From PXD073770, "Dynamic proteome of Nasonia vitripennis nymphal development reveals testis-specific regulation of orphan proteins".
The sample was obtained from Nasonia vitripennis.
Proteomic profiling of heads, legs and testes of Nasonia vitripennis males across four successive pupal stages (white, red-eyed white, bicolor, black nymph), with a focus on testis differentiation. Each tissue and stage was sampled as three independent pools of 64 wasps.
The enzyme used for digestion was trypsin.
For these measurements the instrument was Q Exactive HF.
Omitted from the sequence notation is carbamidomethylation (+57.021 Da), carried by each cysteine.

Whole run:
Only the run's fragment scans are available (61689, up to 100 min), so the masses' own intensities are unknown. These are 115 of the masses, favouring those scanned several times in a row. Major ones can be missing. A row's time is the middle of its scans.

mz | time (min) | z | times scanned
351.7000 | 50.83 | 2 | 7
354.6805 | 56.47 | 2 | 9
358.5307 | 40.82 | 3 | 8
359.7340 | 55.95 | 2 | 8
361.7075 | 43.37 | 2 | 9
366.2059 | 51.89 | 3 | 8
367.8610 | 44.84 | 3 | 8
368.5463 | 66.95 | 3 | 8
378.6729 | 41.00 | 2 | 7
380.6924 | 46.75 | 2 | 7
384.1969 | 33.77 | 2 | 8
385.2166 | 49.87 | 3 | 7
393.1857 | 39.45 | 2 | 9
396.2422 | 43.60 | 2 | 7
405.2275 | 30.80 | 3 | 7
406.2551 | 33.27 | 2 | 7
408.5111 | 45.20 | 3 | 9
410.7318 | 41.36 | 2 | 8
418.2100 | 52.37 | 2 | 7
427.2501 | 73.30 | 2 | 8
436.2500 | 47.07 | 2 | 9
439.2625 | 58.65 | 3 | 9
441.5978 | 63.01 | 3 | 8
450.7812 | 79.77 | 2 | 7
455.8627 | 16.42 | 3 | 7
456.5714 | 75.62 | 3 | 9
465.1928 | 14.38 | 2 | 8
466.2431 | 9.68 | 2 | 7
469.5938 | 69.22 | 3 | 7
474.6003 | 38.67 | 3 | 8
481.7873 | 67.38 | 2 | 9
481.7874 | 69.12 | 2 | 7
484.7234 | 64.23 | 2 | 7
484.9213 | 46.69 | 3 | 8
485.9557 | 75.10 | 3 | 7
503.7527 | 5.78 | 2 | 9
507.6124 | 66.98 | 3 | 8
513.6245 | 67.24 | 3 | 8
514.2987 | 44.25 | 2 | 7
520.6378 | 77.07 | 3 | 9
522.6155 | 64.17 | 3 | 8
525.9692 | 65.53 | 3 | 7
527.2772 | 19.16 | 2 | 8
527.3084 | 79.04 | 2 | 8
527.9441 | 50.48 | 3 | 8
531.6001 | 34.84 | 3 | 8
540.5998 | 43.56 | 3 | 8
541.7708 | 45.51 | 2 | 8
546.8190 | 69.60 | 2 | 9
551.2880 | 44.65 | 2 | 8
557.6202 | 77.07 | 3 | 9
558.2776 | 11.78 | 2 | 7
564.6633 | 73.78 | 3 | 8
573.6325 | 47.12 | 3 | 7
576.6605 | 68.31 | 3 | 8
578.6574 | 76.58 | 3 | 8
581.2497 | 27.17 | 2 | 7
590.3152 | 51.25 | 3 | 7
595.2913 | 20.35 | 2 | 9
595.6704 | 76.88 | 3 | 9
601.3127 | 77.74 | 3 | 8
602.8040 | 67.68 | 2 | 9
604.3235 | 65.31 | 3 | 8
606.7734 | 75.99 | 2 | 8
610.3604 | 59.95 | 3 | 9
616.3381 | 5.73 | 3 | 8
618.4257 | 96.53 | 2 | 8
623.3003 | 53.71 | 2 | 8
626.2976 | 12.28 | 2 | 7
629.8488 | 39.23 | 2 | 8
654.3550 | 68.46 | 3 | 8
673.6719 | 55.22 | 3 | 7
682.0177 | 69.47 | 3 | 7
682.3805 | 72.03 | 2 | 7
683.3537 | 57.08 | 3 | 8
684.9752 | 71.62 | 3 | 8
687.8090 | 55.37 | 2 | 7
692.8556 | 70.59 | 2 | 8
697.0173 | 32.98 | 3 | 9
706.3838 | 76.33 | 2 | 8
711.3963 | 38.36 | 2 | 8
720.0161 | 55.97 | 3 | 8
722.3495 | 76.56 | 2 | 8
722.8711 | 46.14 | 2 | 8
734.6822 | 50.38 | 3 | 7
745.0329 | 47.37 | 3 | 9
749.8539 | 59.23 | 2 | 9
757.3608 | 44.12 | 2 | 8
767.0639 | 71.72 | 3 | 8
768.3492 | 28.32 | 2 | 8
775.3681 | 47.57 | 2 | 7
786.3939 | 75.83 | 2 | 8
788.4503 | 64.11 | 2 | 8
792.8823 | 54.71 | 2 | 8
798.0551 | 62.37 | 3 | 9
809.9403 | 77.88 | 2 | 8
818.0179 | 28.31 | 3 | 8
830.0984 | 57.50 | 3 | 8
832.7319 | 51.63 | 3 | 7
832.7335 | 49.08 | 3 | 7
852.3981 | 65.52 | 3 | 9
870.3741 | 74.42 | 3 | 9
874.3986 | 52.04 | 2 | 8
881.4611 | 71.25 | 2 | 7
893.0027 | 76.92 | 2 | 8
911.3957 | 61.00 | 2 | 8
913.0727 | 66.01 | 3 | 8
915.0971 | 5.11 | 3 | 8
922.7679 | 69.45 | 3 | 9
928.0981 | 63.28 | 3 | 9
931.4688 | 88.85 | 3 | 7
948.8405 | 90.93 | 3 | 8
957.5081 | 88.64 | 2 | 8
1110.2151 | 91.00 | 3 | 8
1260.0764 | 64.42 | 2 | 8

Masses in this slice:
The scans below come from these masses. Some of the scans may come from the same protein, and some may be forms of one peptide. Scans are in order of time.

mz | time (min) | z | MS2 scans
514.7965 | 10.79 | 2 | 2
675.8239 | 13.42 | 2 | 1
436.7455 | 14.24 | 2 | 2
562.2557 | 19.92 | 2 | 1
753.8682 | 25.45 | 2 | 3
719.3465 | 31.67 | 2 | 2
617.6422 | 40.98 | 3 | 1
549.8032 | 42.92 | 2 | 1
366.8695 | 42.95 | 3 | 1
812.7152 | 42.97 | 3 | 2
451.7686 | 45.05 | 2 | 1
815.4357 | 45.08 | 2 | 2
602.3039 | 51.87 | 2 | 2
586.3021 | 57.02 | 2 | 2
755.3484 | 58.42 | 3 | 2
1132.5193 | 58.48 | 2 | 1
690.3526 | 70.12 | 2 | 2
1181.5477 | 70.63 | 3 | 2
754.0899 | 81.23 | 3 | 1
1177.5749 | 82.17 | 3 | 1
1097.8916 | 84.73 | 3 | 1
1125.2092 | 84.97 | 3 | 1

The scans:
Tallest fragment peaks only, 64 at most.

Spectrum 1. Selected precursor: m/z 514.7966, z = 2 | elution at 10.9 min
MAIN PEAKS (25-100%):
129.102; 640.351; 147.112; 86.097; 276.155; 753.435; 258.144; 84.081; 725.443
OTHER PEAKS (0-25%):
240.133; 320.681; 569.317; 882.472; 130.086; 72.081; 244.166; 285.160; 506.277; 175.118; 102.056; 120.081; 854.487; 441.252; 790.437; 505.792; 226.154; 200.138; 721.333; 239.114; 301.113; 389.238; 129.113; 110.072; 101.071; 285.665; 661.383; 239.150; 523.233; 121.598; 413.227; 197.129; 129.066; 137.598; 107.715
Labelled peaks:
* 147.112 = y1
* 276.155 = y2
* 389.238 = y3
* 441.252 = b5
* 569.317 = b6
* 285.160 = b6²⁺
* 640.351 = b7
* 320.681 = b7²⁺
* 753.435 = b8
* 882.472 = b9
* 129.102 = y1-H2O
* 130.086 = y1-NH3
* 258.144 = y2-H2O
* 285.665 = y5-H2O²⁺
* 129.113 = a1
* 725.443 = a8
* 854.487 = a9
* 505.792 = precursor-H2O²⁺
* 506.277 = precursor-NH3²⁺
* 84.081 = Imm-K-NH3
* 86.097 = Imm-L/I
* 101.071 = Imm-Q
* 102.056 = Imm-E
Sequence: RAAAAQAIEK
Reliability: very strong

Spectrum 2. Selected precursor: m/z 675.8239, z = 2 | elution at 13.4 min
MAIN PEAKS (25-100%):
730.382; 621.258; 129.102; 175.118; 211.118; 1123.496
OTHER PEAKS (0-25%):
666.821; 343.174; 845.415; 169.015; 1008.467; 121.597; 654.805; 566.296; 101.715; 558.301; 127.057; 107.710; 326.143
Labelled peaks:
* 175.118 = y1
* 558.301 = y5
* 730.382 = y7
* 845.415 = y8
* 1008.467 = y9
* 1123.496 = y10
* 343.174 = b3
* 621.258 = b5
* 211.118 = b2-NH3
* 326.143 = b3-NH3
* 666.821 = precursor-H2O²⁺
Sequence: ARDYDATGPQTR
Reliability: very strong

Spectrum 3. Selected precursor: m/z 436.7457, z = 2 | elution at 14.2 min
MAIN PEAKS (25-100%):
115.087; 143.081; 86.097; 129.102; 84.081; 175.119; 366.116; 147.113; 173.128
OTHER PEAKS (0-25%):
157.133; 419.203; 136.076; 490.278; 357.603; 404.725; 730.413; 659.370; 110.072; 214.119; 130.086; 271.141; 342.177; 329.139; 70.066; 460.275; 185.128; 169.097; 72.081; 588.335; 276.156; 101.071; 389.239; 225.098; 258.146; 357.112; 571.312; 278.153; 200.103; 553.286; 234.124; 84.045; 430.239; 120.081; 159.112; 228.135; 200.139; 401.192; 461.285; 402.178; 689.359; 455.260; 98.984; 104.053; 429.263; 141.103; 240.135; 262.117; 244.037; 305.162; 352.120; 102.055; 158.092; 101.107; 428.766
Compared with scan 1, this peptide measures about 156.10 Da lighter. Recurring here: that scan's y1, y2 and y3.
Labelled peaks:
* 147.113 = y1
* 276.156 = y2
* 389.239 = y3
* 460.275 = y4
* 588.335 = y5
* 659.370 = y6
* 730.413 = y7
* 143.081 = b2
* 214.119 = b3
* 129.102 = y1-H2O
* 130.086 = y1-NH3
* 258.146 = y2-H2O
* 571.312 = y5-NH3
* 115.087 = a2
* 157.133 = int. AI-CO
* 185.128 = int. AI
* 200.103 = int. AQ
* 271.141 = int. AAQ
* 342.177 = int. AAAQ
* 84.045 = Imm-E-H2O
* 84.081 = Imm-K-NH3
* 86.097 = Imm-L/I
* 101.071 = Imm-Q
* 101.107 = Imm-K
* 102.055 = Imm-E
Sequence: AAAAQAIEK
Reliability: very strong

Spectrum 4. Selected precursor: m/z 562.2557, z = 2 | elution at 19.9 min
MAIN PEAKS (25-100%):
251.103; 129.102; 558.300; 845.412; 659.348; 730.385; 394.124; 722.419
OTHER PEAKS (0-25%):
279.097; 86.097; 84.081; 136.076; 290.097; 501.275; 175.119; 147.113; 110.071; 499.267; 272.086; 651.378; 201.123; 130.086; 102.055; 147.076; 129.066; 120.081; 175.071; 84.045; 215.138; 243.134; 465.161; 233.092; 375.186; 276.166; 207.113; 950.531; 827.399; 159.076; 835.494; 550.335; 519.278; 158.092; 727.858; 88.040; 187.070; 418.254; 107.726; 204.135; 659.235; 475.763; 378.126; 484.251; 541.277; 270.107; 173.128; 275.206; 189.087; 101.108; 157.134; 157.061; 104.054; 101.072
Against scan 2, the neutral mass is about 227.14 Da lighter. Recurring here: scan 2's y1, y5, y7 and y8. Shifted by that mass: scan 2's b5 to 394.124 (b3 here).
Labelled peaks:
* 175.119 = y1
* 276.166 = y2
* 501.275 = y4
* 558.300 = y5
* 659.348 = y6
* 730.385 = y7
* 845.412 = y8
* 279.097 = b2
* 394.124 = b3
* 465.161 = b4
* 158.092 = y1-NH3
* 484.251 = y4-NH3
* 541.277 = y5-NH3
* 827.399 = y8-H2O
* 88.040 = a1
* 251.103 = a2
* 159.076 = int. TG
* 187.070 = int. DA
* 84.045 = Imm-Q-NH3
* 101.072 = Imm-Q
* 136.076 = Imm-Y
Sequence: DYDATGPQTR
Reliability: very strong

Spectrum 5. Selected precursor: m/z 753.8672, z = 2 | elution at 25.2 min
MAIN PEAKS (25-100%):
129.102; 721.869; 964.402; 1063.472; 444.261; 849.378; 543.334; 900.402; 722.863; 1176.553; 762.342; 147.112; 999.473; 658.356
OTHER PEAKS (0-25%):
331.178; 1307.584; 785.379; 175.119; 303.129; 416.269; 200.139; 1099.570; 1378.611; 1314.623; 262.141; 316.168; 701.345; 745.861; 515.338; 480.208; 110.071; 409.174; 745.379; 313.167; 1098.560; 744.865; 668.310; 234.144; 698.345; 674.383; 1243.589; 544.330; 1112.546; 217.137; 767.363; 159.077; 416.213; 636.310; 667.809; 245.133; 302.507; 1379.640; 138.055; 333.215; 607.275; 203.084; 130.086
Labelled peaks:
* 147.112 = y1
* 262.141 = y2
* 409.174 = y3
* 480.208 = y4
* 762.342 = y7
* 849.378 = y8
* 964.402 = y9
* 1063.472 = y10
* 1176.553 = y11
* 1307.584 = y12
* 1378.611 = y13
* 200.139 = b2
* 331.178 = b3
* 444.261 = b4
* 543.334 = b5
* 658.356 = b6
* 745.379 = b7
* 1098.560 = b11
* 129.102 = y1-H2O
* 130.086 = y1-NH3
* 416.213 = y4-CH4SO
* 698.345 = y7-CH4SO
* 785.379 = y8-CH4SO
* 900.402 = y9-CH4SO
* 999.473 = y10-CH4SO
* 1243.589 = y12-CH4SO
* 1314.623 = y13-CH4SO
* 313.167 = b3-H2O
* 416.269 = a4
* 515.338 = a5
* 721.869 = precursor-CH4SO²⁺
* 744.865 = precursor-H2O²⁺
* 203.084 = int. AM
* 217.137 = int. ML-CO
* 245.133 = int. ML
* 316.168 = int. AML
Sequence: KAMLVDSPNAAM[Oxidation]DK
Reliability: very strong

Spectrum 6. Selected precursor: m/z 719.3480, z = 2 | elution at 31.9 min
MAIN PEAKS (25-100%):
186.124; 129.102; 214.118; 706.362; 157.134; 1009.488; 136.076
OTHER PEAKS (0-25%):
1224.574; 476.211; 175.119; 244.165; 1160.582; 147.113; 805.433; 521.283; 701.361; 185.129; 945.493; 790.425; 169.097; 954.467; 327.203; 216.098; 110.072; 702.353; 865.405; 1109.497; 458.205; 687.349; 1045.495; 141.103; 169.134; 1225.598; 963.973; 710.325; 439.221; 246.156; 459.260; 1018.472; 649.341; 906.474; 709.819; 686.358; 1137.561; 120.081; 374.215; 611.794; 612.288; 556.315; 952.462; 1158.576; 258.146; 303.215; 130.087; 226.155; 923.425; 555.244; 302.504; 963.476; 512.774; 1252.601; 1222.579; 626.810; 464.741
Labelled peaks:
* 175.119 = y1
* 246.156 = y2
* 374.215 = y3
* 521.283 = y4
* 649.341 = y5
* 706.362 = y6
* 805.433 = y7
* 952.462 = y8
* 1009.488 = y9
* 1224.574 = y11
* 214.118 = b2
* 945.493 = y9-CH4SO
* 1160.582 = y11-CH4SO
* 186.124 = a2
* 687.349 = precursor-CH4SO²⁺
* 120.081 = Imm-F
Sequence: NVSQGM[Oxidation]VGQFQAR
Reliability: very strong

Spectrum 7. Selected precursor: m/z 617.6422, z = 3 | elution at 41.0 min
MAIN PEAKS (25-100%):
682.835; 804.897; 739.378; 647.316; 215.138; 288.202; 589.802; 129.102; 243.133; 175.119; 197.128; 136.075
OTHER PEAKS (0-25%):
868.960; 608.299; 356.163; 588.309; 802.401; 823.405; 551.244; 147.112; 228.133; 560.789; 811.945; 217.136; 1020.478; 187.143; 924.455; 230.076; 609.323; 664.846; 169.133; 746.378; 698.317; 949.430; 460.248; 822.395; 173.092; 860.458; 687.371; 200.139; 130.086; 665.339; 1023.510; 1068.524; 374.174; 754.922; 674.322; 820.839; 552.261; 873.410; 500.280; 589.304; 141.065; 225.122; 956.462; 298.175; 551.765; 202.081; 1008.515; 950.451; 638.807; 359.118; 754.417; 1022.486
Labelled peaks:
* 175.119 = y1
* 589.802 = y10²⁺
* 647.316 = y11²⁺
* 682.835 = y12²⁺
* 739.378 = y13²⁺
* 804.897 = y14²⁺
* 243.133 = b2
* 374.174 = b3
* 674.322 = y12-NH3²⁺
* 225.122 = b2-H2O
* 356.163 = b3-H2O
* 638.807 = b12-H2O²⁺
* 215.138 = a2
Sequence: ELMLADANELHGRPER
Reliability: strong

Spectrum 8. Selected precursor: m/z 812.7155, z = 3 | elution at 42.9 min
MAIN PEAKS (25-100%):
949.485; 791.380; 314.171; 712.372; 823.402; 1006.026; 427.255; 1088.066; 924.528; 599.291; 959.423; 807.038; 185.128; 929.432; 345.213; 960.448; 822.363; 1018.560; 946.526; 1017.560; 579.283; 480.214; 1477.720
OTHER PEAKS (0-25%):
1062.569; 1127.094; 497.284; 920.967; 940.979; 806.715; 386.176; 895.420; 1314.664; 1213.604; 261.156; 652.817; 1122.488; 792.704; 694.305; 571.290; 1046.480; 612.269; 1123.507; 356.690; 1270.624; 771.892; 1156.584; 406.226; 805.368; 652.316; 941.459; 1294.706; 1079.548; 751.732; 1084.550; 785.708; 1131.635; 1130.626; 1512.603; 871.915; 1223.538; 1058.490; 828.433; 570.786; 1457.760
Labelled peaks:
* 345.213 = y3
* 579.283 = y5
* 694.305 = y6
* 822.363 = y7
* 959.423 = y8
* 480.214 = y8²⁺
* 1122.488 = y9
* 1223.538 = y10
* 612.269 = y10²⁺
* 1512.603 = y12
* 386.176 = b3
* 599.291 = b5
* 712.372 = b6
* 356.690 = b6²⁺
* 406.226 = b7²⁺
* 924.528 = b8
* 1084.550 = b9
* 1213.604 = b10
* 1314.664 = b11
* 1477.720 = b12
* 871.915 = b14²⁺
* 929.432 = b15²⁺
* 1046.480 = b17²⁺
* 895.420 = y8-CH4SO
* 1058.490 = y9-CH4SO
* 960.448 = y16-NH3²⁺
* 571.290 = a5
* 791.380 = precursor-CH4SO³⁺
* 806.715 = precursor-H2O³⁺
* 807.038 = precursor-NH3³⁺
Sequence: RNDNVLVLCETYHQDM[Oxidation]SPTK
Reliability: very strong
Likely also present: AIELLGGQLGSKNPVHPNDHVNK, charge 3, m/z 813.10; its peaks: b2 185.128, y2 261.156, b3 314.171, b4 427.255, y4 497.284, y7 823.402, y10 1156.584, y11 1270.624

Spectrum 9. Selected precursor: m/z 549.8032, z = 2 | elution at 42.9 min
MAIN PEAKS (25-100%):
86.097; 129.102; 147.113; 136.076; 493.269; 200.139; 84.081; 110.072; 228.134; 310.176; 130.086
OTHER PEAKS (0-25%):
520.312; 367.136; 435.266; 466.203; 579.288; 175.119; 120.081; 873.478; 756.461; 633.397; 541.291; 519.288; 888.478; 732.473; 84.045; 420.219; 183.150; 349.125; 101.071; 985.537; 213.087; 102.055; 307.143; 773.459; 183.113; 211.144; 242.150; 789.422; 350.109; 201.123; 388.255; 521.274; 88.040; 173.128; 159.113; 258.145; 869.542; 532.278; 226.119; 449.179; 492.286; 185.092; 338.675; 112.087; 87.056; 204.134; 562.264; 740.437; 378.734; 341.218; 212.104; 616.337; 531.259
Labelled peaks:
* 147.113 = y1
* 310.176 = y2
* 520.312 = y4
* 633.397 = y5
* 435.266 = y7²⁺
* 492.286 = y8²⁺
* 367.136 = b3
* 466.203 = b4
* 579.288 = b5
* 338.675 = b6²⁺
* 789.422 = b7
* 129.102 = y1-H2O
* 130.086 = y1-NH3
* 349.125 = b3-H2O
* 350.109 = b3-NH3
* 449.179 = b4-NH3
* 562.264 = b5-NH3
* 88.040 = a1
* 541.291 = precursor-NH3²⁺
* 183.150 = int. LP-CO
* 211.144 = int. LP
* 84.081 = Imm-K-NH3
* 86.097 = Imm-L/I
* 87.056 = Imm-N
* 110.072 = Imm-H
* 136.076 = Imm-Y
Sequence: DNHVLPLYK
Reliability: very strong

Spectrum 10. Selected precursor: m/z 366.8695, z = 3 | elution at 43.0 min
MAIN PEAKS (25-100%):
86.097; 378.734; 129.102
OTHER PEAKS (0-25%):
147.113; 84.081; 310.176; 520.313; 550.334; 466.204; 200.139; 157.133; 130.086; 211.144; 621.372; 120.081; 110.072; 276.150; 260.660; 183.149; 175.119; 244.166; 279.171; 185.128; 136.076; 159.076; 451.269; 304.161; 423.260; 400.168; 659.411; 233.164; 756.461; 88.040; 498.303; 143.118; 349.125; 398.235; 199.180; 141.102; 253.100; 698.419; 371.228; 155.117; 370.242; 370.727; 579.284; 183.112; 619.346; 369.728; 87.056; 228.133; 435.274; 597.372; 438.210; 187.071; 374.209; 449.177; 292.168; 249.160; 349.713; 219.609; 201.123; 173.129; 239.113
Same neutral mass as scan 9, in a different charge state and at about the same time. Recurring here: that scan's b4, b5, y1, y2 and y4.
Labelled peaks:
* 147.113 = y1
* 310.176 = y2
* 423.260 = y3
* 520.313 = y4
* 260.660 = y4²⁺
* 466.204 = b4
* 579.284 = b5
* 129.102 = y1-H2O
* 130.086 = y1-NH3
* 292.168 = y2-H2O
* 349.125 = b3-H2O
* 449.177 = b4-NH3
* 88.040 = a1
* 438.210 = a4
* 183.149 = int. LP-CO
* 211.144 = int. LP
* 374.209 = int. PLY
* 84.081 = Imm-K-NH3
* 86.097 = Imm-L/I
* 87.056 = Imm-N
* 110.072 = Imm-H
* 136.076 = Imm-Y
Sequence: DNHVLPLYK
Reliability: very strong

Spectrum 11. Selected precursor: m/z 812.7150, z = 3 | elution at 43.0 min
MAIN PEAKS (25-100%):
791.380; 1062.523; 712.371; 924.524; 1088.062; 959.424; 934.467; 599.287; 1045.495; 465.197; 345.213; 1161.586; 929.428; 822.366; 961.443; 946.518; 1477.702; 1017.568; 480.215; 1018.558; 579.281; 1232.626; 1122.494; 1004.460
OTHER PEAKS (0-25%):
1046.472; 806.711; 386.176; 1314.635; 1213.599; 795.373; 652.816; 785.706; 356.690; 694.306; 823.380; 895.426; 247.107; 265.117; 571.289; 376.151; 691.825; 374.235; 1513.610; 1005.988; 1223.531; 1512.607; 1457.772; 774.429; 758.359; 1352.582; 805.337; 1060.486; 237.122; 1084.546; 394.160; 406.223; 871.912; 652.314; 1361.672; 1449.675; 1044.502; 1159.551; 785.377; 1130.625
Same precursor as scan 8 and at about the same time. Recurring here: scan 8's y5, y6, y7, y8, y8²⁺, y9, y10 and y12.
Labelled peaks:
* 345.213 = y3
* 579.281 = y5
* 694.306 = y6
* 822.366 = y7
* 959.424 = y8
* 480.215 = y8²⁺
* 1122.494 = y9
* 1223.531 = y10
* 1352.582 = y11
* 1512.607 = y12
* 386.176 = b3
* 599.287 = b5
* 712.371 = b6
* 356.690 = b6²⁺
* 406.223 = b7²⁺
* 924.524 = b8
* 1084.546 = b9
* 1213.599 = b10
* 1314.635 = b11
* 1477.702 = b12
* 871.912 = b14²⁺
* 929.428 = b15²⁺
* 1046.472 = b17²⁺
* 805.337 = y7-NH3
* 895.426 = y8-CH4SO
* 571.289 = a5
* 791.380 = precursor-CH4SO³⁺
* 806.711 = precursor-H2O³⁺
* 237.122 = int. TY-CO
* 247.107 = int. TY-H2O
* 265.117 = int. TY
* 376.151 = int. ETY-H2O
* 394.160 = int. ETY
* 1513.610 = y12 isotope
Sequence: RNDNVLVLCETYHQDM[Oxidation]SPTK
Reliability: very strong

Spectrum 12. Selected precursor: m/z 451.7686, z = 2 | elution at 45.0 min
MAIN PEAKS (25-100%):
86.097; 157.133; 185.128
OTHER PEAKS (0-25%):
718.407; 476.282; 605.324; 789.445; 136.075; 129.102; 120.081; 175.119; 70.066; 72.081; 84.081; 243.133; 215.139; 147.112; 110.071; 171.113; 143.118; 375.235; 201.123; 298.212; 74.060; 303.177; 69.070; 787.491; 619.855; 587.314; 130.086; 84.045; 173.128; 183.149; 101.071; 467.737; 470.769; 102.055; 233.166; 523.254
Labelled peaks:
* 175.119 = y1
* 375.235 = y3
* 476.282 = y4
* 605.324 = y5
* 718.407 = y6
* 789.445 = y7
* 185.128 = b2
* 298.212 = b3
* 587.314 = y5-H2O
* 157.133 = a2
* 173.128 = int. SL-CO
* 201.123 = int. SL
* 215.139 = int. LE-CO
* 243.133 = int. LE
* 74.060 = Imm-T
* 84.045 = Imm-E-H2O
* 86.097 = Imm-L/I
* 102.055 = Imm-E
Sequence: IALETSLR
Reliability: very strong

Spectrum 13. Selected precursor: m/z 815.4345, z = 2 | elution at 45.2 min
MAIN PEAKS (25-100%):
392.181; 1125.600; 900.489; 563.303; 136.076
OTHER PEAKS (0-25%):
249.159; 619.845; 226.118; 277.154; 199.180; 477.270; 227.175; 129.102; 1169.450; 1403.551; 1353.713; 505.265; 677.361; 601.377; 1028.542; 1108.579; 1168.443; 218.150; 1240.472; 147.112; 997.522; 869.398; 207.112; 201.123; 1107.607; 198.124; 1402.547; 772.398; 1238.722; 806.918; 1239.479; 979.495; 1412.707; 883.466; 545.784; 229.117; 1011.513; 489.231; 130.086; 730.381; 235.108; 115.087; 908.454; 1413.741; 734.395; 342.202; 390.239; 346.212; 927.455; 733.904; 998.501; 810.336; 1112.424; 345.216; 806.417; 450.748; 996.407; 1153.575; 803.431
Labelled peaks:
* 147.112 = y1
* 218.150 = y2
* 346.212 = y3
* 601.377 = y5
* 803.431 = y7
* 900.489 = y8
* 450.748 = y8²⁺
* 1028.542 = y9
* 1125.600 = y10
* 563.303 = y10²⁺
* 619.845 = y11²⁺
* 1353.713 = y12
* 677.361 = y12²⁺
* 733.904 = y13²⁺
* 277.154 = b2
* 392.181 = b3
* 505.265 = b4
* 730.381 = b6
* 1412.707 = b12
* 129.102 = y1-H2O
* 130.086 = y1-NH3
* 201.123 = y2-NH3
* 883.466 = y8-NH3
* 1011.513 = y9-NH3
* 1108.579 = y10-NH3
* 249.159 = a2
* 477.270 = a4
* 806.918 = precursor-NH3²⁺
* 198.124 = int. PQ-CO
* 226.118 = int. PQ
* 229.117 = int. LD
* 342.202 = int. LDL
* 136.076 = Imm-Y
Sequence: YLDLPQPSDRVQAK
Reliability: very strong

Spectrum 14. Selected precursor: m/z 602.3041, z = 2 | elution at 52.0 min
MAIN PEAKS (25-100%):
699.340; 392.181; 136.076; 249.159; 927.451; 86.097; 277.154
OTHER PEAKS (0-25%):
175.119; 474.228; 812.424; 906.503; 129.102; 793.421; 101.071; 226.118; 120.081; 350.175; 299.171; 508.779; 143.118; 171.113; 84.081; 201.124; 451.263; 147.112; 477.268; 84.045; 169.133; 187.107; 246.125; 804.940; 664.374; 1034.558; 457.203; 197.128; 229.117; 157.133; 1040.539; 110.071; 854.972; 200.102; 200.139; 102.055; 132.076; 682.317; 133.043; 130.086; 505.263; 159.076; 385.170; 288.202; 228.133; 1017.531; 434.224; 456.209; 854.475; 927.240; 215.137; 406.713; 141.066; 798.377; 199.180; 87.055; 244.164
Relative to scan 13, the neutral mass is about 426.26 Da lighter. Recurring here: scan 13's b2, b3 and b4. Moved by the same mass, divided by the ion's charge: scan 13's y5 to 175.119 (y1 here), y8 to 474.228 (y4 here), y10 to 699.340 (y6 here), y10²⁺ to 350.175 (y6²⁺ here), y11²⁺ to 406.713 (y7²⁺ here).
Labelled peaks:
* 175.119 = y1
* 474.228 = y4
* 699.340 = y6
* 350.175 = y6²⁺
* 812.424 = y7
* 406.713 = y7²⁺
* 927.451 = y8
* 1040.539 = y9
* 277.154 = b2
* 392.181 = b3
* 505.263 = b4
* 457.203 = y4-NH3
* 682.317 = y6-NH3
* 249.159 = a2
* 477.268 = a4
* 201.124 = int. LD-CO
* 226.118 = int. PQ
* 229.117 = int. LD
* 84.045 = Imm-Q-NH3
* 86.097 = Imm-L/I
* 101.071 = Imm-Q
* 136.076 = Imm-Y
Sequence: YLDLPQPSDR
Reliability: very strong

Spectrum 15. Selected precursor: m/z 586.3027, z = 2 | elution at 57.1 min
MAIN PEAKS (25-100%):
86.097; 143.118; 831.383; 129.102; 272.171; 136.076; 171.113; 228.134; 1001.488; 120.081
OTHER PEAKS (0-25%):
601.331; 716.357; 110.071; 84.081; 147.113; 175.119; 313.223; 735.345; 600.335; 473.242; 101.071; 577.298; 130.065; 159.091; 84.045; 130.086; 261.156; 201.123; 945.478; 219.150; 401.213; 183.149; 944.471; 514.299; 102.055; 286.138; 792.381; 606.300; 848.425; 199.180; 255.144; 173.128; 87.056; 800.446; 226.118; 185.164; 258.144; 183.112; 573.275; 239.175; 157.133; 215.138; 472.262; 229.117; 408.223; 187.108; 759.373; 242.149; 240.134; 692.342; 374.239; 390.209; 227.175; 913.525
Labelled peaks:
* 175.119 = y1
* 272.171 = y2
* 401.213 = y3
* 514.299 = y4
* 601.331 = y5
* 716.357 = y6
* 831.383 = y7
* 944.471 = y8
* 1001.488 = y9
* 171.113 = b2
* 228.134 = b3
* 255.144 = y2-NH3
* 143.118 = a2
* 577.298 = precursor-H2O²⁺
* 173.128 = int. SL-CO
* 183.112 = int. SL-H2O
* 201.123 = int. SL
* 229.117 = int. LD
* 286.138 = int. GLD
* 84.045 = Imm-E-H2O
* 86.097 = Imm-L/I
* 102.055 = Imm-E
* 945.478 = y8 isotope
Sequence: GLGLDDSLEPR
Reliability: very strong

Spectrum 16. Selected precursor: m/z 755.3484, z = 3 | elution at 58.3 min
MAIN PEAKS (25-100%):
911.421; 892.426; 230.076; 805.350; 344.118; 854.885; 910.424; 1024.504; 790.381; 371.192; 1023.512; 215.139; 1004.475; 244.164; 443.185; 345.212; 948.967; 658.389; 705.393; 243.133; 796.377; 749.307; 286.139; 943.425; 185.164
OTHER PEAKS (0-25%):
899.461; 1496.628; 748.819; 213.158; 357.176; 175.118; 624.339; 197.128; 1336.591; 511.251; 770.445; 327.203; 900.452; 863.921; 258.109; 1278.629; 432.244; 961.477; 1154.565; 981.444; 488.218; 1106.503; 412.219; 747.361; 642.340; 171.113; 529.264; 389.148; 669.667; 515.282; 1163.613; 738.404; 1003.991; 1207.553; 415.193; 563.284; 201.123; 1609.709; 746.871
Labelled peaks:
* 345.212 = y3
* 432.244 = y4
* 563.284 = y5
* 943.425 = y8
* 1106.503 = y9
* 1207.553 = y10
* 1336.591 = y11
* 1496.628 = y12
* 748.819 = y12²⁺
* 1609.709 = y13
* 805.350 = y13²⁺
* 854.885 = y14²⁺
* 911.421 = y15²⁺
* 230.076 = b2
* 344.118 = b3
* 443.185 = b4
* 327.203 = y3-H2O
* 415.193 = a4
* 286.139 = int. SPT
Sequence: NDNVLVLCETYHQDMSPTK
Reliability: very strong

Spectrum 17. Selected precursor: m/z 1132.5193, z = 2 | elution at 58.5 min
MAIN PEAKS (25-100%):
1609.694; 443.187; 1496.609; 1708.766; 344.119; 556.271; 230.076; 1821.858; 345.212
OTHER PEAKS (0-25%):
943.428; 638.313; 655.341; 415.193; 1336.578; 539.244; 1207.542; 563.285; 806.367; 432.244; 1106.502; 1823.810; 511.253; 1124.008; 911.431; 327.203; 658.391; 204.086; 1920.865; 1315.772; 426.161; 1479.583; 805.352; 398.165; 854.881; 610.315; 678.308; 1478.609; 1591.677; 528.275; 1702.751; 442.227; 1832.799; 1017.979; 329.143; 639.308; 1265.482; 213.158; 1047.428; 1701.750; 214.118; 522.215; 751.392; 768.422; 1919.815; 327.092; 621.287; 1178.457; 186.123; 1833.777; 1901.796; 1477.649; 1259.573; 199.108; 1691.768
Same neutral mass as scan 16, at another charge and at about the same time. The peaks in common include scan 16's y9, y10, y11, y12, y13, y13²⁺, y14²⁺ and y15²⁺.
Labelled peaks:
* 345.212 = y3
* 432.244 = y4
* 563.285 = y5
* 678.308 = y6
* 806.367 = y7
* 943.428 = y8
* 1106.502 = y9
* 1207.542 = y10
* 1336.578 = y11
* 1496.609 = y12
* 1609.694 = y13
* 805.352 = y13²⁺
* 1708.766 = y14
* 854.881 = y14²⁺
* 1821.858 = y15
* 911.431 = y15²⁺
* 1017.979 = y17²⁺
* 230.076 = b2
* 344.119 = b3
* 443.187 = b4
* 556.271 = b5
* 655.341 = b6
* 768.422 = b7
* 1701.750 = b14
* 1832.799 = b15
* 1919.815 = b16
* 327.203 = y3-H2O
* 1478.609 = y12-H2O
* 1479.583 = y12-NH3
* 1591.677 = y13-H2O
* 327.092 = b3-NH3
* 426.161 = b4-NH3
* 539.244 = b5-NH3
* 638.313 = b6-NH3
* 751.392 = b7-NH3
* 1901.796 = b16-H2O
* 415.193 = a4
* 528.275 = a5
* 1124.008 = precursor-NH3²⁺
* 186.123 = int. NV-CO
* 199.108 = int. PT
* 213.158 = int. VL
* 214.118 = int. NV
* 329.143 = int. DNV
* 442.227 = int. DNVL
* 1702.751 = b14 isotope
Sequence: NDNVLVLCETYHQDMSPTK
Reliability: very strong

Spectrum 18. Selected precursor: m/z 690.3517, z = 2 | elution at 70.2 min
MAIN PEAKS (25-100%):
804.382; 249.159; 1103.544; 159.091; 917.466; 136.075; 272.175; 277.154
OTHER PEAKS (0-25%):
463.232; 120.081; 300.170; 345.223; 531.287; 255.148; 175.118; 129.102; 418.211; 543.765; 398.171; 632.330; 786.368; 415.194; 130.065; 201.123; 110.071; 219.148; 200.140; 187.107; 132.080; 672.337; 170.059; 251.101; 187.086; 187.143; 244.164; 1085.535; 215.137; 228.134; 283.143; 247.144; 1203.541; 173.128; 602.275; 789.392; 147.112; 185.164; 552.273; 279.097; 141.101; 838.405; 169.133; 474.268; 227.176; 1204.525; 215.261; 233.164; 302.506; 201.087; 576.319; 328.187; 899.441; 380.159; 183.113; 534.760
Labelled peaks:
* 175.118 = y1
* 345.223 = y3
* 474.268 = y4
* 531.287 = y5
* 632.330 = y6
* 804.382 = y8
* 917.466 = y9
* 1103.544 = y10
* 552.273 = y10²⁺
* 277.154 = b2
* 463.232 = b3
* 576.319 = b4
* 786.368 = y8-H2O
* 1085.535 = y10-H2O
* 543.765 = y10-NH3²⁺
* 249.159 = a2
* 272.175 = int. IW-CO
* 300.170 = int. IW
* 415.194 = int. WID
* 136.075 = Imm-Y
* 159.091 = Imm-W
Sequence: YIWIDGTGEGIR
Reliability: very strong

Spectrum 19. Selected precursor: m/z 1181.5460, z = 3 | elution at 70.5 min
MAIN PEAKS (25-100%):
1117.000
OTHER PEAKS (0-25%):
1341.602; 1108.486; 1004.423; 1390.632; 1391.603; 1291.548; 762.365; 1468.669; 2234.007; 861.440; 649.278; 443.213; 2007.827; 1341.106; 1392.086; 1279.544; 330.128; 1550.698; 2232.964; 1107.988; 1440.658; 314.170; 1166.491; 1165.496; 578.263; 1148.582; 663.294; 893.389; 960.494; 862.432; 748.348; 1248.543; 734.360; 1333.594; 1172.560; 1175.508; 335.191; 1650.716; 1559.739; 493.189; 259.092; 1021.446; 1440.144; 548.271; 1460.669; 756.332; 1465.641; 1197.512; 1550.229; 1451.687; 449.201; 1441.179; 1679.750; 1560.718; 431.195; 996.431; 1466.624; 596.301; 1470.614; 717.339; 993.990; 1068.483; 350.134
Labelled peaks:
* 335.191 = y3
* 596.301 = y5
* 756.332 = y6
* 893.389 = y7
* 1021.446 = y9
* 1108.486 = y10
* 1165.496 = y11
* 1279.544 = y12
* 1465.641 = y13
* 1650.716 = y15
* 2007.827 = y18
* 1004.423 = y18²⁺
* 1068.483 = y19²⁺
* 2232.964 = y20
* 1117.000 = y20²⁺
* 1291.548 = y23²⁺
* 1341.106 = y24²⁺
* 1390.632 = y25²⁺
* 1440.144 = y26²⁺
* 1468.669 = y27²⁺
* 1550.229 = y28²⁺
* 314.170 = b3
* 443.213 = b4
* 663.294 = b6
* 762.365 = b7
* 861.440 = b8
* 960.494 = b9
* 1107.988 = y20-H2O²⁺
* 259.092 = int. EE
* 330.128 = int. AEE
* 350.134 = int. EYG
* 449.201 = int. EYGV
* 493.189 = int. AEEY
* 1166.491 = y11 isotope
* 1341.602 = y24²⁺ isotope
* 1440.658 = y26²⁺ isotope
Sequence: IAEEYGVVVSFDPKPMEGQWNGSGAHCNFSTK isolated at M+1
Reliability: very strong

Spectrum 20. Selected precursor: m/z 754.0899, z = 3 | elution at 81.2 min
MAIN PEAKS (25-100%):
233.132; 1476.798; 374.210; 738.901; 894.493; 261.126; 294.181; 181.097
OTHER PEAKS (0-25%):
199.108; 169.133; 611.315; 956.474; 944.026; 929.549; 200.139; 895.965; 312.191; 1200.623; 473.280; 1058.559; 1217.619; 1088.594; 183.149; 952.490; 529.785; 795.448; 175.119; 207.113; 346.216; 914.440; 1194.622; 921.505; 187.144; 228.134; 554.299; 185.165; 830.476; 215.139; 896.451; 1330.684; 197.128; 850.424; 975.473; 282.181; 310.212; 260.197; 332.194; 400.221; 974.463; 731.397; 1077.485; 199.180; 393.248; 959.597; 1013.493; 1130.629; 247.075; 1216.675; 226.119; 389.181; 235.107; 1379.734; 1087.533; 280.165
Labelled peaks:
* 260.197 = y2
* 187.144 = y3²⁺
* 1216.675 = y10
* 1379.734 = y11
* 1476.798 = y12
* 738.901 = y12²⁺
* 795.448 = y13²⁺
* 894.493 = y15²⁺
* 944.026 = y16²⁺
* 261.126 = b2
* 374.210 = b3
* 473.280 = b4
* 197.128 = b2-CH4SO
* 310.212 = b3-CH4SO
* 233.132 = a2
* 346.216 = a3
* 1130.629 = precursor²⁺
* 181.097 = int. PT-H2O
* 199.108 = int. PT
* 215.139 = int. TI
* 294.181 = int. PTI-H2O
* 312.191 = int. PTI
* 389.181 = int. PYQ
Sequence: M[Oxidation]IIVPTIPYQESELKEILK
Reliability: very strong

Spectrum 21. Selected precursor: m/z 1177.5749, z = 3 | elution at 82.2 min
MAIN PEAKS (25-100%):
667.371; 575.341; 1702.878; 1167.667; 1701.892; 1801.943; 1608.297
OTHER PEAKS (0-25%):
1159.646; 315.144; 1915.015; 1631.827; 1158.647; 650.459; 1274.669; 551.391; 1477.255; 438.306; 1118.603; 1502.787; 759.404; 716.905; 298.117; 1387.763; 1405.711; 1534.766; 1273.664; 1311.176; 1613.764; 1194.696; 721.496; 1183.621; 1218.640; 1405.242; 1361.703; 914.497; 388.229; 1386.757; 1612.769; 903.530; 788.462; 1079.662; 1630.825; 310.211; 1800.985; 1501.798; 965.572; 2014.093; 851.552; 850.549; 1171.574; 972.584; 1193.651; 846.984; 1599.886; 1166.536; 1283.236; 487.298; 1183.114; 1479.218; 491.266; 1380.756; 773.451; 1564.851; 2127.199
Labelled peaks:
* 575.341 = y4
* 491.266 = y7²⁺
* 667.371 = y11²⁺
* 716.905 = y12²⁺
* 773.451 = y13²⁺
* 846.984 = y14²⁺
* 903.530 = y15²⁺
* 1118.603 = y20²⁺
* 1183.114 = y21²⁺
* 1218.640 = y22²⁺
* 1311.176 = y24²⁺
* 1361.703 = y25²⁺
* 1405.242 = y26²⁺
* 1477.255 = y28²⁺
* 1534.766 = y29²⁺
* 1608.297 = y30²⁺
* 315.144 = b2
* 1273.664 = y23-H2O²⁺
* 298.117 = b2-NH3
* 1171.574 = precursor-NH3³⁺
* 310.211 = int. LVP
* 1183.621 = y21²⁺ isotope
Sequence: WQFDGSSTGQAEGGNSDIFLVPAAIYKDPFRR isolated at M+1
Reliability: very strong

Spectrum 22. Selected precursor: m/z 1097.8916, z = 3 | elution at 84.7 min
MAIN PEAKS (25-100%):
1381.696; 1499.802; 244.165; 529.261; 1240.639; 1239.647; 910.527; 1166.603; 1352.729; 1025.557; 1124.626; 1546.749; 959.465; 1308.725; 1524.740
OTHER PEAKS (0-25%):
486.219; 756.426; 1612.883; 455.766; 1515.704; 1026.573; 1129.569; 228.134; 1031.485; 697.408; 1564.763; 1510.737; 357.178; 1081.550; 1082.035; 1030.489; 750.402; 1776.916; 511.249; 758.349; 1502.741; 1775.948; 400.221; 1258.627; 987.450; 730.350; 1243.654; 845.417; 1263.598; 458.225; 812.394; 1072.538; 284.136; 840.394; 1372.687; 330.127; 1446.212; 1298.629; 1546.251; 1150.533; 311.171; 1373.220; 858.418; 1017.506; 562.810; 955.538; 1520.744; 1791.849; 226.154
Labelled peaks:
* 244.165 = y2
* 697.408 = y6
* 910.527 = y8
* 455.766 = y8²⁺
* 1025.557 = y9
* 1124.626 = y10
* 562.810 = y10²⁺
* 1239.647 = y11
* 1352.729 = y12
* 1499.802 = y13
* 750.402 = y13²⁺
* 1612.883 = y14
* 1775.948 = y15
* 1081.550 = y18²⁺
* 1166.603 = y20²⁺
* 1381.696 = y23²⁺
* 1446.212 = y24²⁺
* 1510.737 = y25²⁺
* 1546.251 = y26²⁺
* 400.221 = b4
* 529.261 = b5
* 812.394 = b7
* 959.465 = b8
* 1129.569 = b10
* 1258.627 = b11
* 1515.704 = b13
* 758.349 = b13²⁺
* 1791.849 = b15
* 226.154 = y2-H2O
* 1072.538 = y18-H2O²⁺
* 1372.687 = y23-H2O²⁺
* 511.249 = b5-H2O
* 1017.506 = b17-H2O²⁺
* 330.127 = int. AEE
* 458.225 = int. KAEE
* 730.350 = int. PWFGIE
* 1546.749 = y26²⁺ isotope
Sequence: AKAEEPWFGIEQEYIFLDVDGRPLGWPK isolated at M+1
Reliability: very strong

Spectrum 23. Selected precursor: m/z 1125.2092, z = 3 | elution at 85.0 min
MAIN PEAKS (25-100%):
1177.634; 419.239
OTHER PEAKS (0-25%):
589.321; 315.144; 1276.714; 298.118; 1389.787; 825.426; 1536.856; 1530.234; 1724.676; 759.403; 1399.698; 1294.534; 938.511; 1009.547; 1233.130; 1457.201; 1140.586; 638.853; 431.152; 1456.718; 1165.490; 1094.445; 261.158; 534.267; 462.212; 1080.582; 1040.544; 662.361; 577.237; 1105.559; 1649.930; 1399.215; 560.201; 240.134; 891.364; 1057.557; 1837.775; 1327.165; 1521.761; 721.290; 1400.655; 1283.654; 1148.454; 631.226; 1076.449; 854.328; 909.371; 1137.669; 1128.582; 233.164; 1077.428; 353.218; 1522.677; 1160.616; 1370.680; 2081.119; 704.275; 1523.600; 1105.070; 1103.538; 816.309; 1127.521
Labelled peaks:
* 419.239 = y3
* 534.267 = y4
* 662.361 = y5
* 825.426 = y6
* 938.511 = y7
* 1009.547 = y8
* 1080.582 = y9
* 1177.634 = y10
* 589.321 = y10²⁺
* 1276.714 = y11
* 638.853 = y11²⁺
* 1389.787 = y12
* 1536.856 = y13
* 1649.930 = y14
* 1040.544 = y19²⁺
* 1105.070 = y20²⁺
* 1140.586 = y21²⁺
* 1233.130 = y23²⁺
* 1283.654 = y24²⁺
* 1327.165 = y25²⁺
* 1370.680 = y26²⁺
* 1456.718 = y28²⁺
* 1530.234 = y29²⁺
* 315.144 = b2
* 462.212 = b3
* 577.237 = b4
* 721.290 = b6
* 909.371 = b8
* 1094.445 = b10
* 1165.490 = b11
* 1294.534 = b12
* 1724.676 = b17
* 1837.775 = b18
* 1160.616 = y10-NH3
* 298.118 = b2-NH3
* 704.275 = b6-NH3
* 891.364 = b8-H2O
* 1076.449 = b10-H2O
* 1077.428 = b10-NH3
* 1148.454 = b11-NH3
* 233.164 = int. IF-CO
* 240.134 = int. PAA
* 261.158 = int. IF
* 353.218 = int. PAAI
Sequence: WQFDGSSTGQAEGGNSDIFLVPAAIYKDPFR
Reliability: very strong

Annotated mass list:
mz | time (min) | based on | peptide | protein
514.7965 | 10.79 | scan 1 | RAAAAQAIEK | Glutamine synthetase (A0A7M7T9S9)
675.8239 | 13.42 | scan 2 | ARDYDATGPQTR | RuvB-like helicase (A0A7M7H228)
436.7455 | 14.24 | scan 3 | AAAAQAIEK | Glutamine synthetase (A0A7M7T9S9)
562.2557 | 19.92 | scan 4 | DYDATGPQTR | RuvB-like helicase (A0A7M7H228)
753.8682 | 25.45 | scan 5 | KAMLVDSPNAAM[Oxidation]DK | Glutamine synthetase (A0A7M7T9S9)
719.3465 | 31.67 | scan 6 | NVSQGM[Oxidation]VGQFQAR | RuvB-like helicase (A0A7M7H228)
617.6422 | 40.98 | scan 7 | ELMLADANELHGRPER | Flavin-containing monooxygenase (A0A7M7ITC8)
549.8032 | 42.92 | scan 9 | DNHVLPLYK | Flavin-containing monooxygenase (A0A7M7ITC8)
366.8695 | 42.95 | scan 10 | DNHVLPLYK | Flavin-containing monooxygenase (A0A7M7ITC8)
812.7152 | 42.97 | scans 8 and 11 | RNDNVLVLCETYHQDM[Oxidation]SPTK | Glutamine synthetase (A0A7M7T9S9)
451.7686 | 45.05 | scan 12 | IALETSLR | RuvB-like helicase (A0A7M7H228)
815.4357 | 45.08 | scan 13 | YLDLPQPSDRVQAK | Glutamine synthetase (A0A7M7T9S9)
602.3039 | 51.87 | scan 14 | YLDLPQPSDR | Glutamine synthetase (A0A7M7T9S9)
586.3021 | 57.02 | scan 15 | GLGLDDSLEPR | RuvB-like helicase (A0A7M7H228)
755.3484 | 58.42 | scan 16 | NDNVLVLCETYHQDMSPTK | Glutamine synthetase (A0A7M7T9S9)
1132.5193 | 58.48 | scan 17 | NDNVLVLCETYHQDMSPTK | Glutamine synthetase (A0A7M7T9S9)
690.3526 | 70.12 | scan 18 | YIWIDGTGEGIR | Glutamine synthetase (A0A7M7T9S9)
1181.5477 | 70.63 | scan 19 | IAEEYGVVVSFDPKPMEGQWNGSGAHCNFSTK isolated at M+1 | Glutamine synthetase (A0A7M7T9S9)
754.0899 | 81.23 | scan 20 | M[Oxidation]IIVPTIPYQESELKEILK | RuvB-like helicase (A0A7M7H228)
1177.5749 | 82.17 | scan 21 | WQFDGSSTGQAEGGNSDIFLVPAAIYKDPFRR isolated at M+1 | Glutamine synthetase (A0A7M7T9S9)
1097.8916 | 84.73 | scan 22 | AKAEEPWFGIEQEYIFLDVDGRPLGWPK isolated at M+1 | Glutamine synthetase (A0A7M7T9S9)
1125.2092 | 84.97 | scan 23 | WQFDGSSTGQAEGGNSDIFLVPAAIYKDPFR | Glutamine synthetase (A0A7M7T9S9)

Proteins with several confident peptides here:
- Scans 1, 3, 5, 8, 11, 13, 14, 16, 17, 18, 19, 21, 22 and 23: 12 peptides of Glutamine synthetase (A0A7M7T9S9). These scans cover residues 41-54, 60-85, 104-154, 158-195 and 272-303 of its 407 residues.
- Scans 2, 4, 6, 12, 15 and 20: 6 peptides of RuvB-like helicase (100122898, A0A7M7H228). These scans cover residues 34-57, 216-227, 358-376 and 397-404 of its 468 residues.
- Scans 7, 9 and 10: 2 peptides of Flavin-containing monooxygenase (A0A7M7ITC8). These scans cover residues 377-385 and 431-446 of its 521 residues.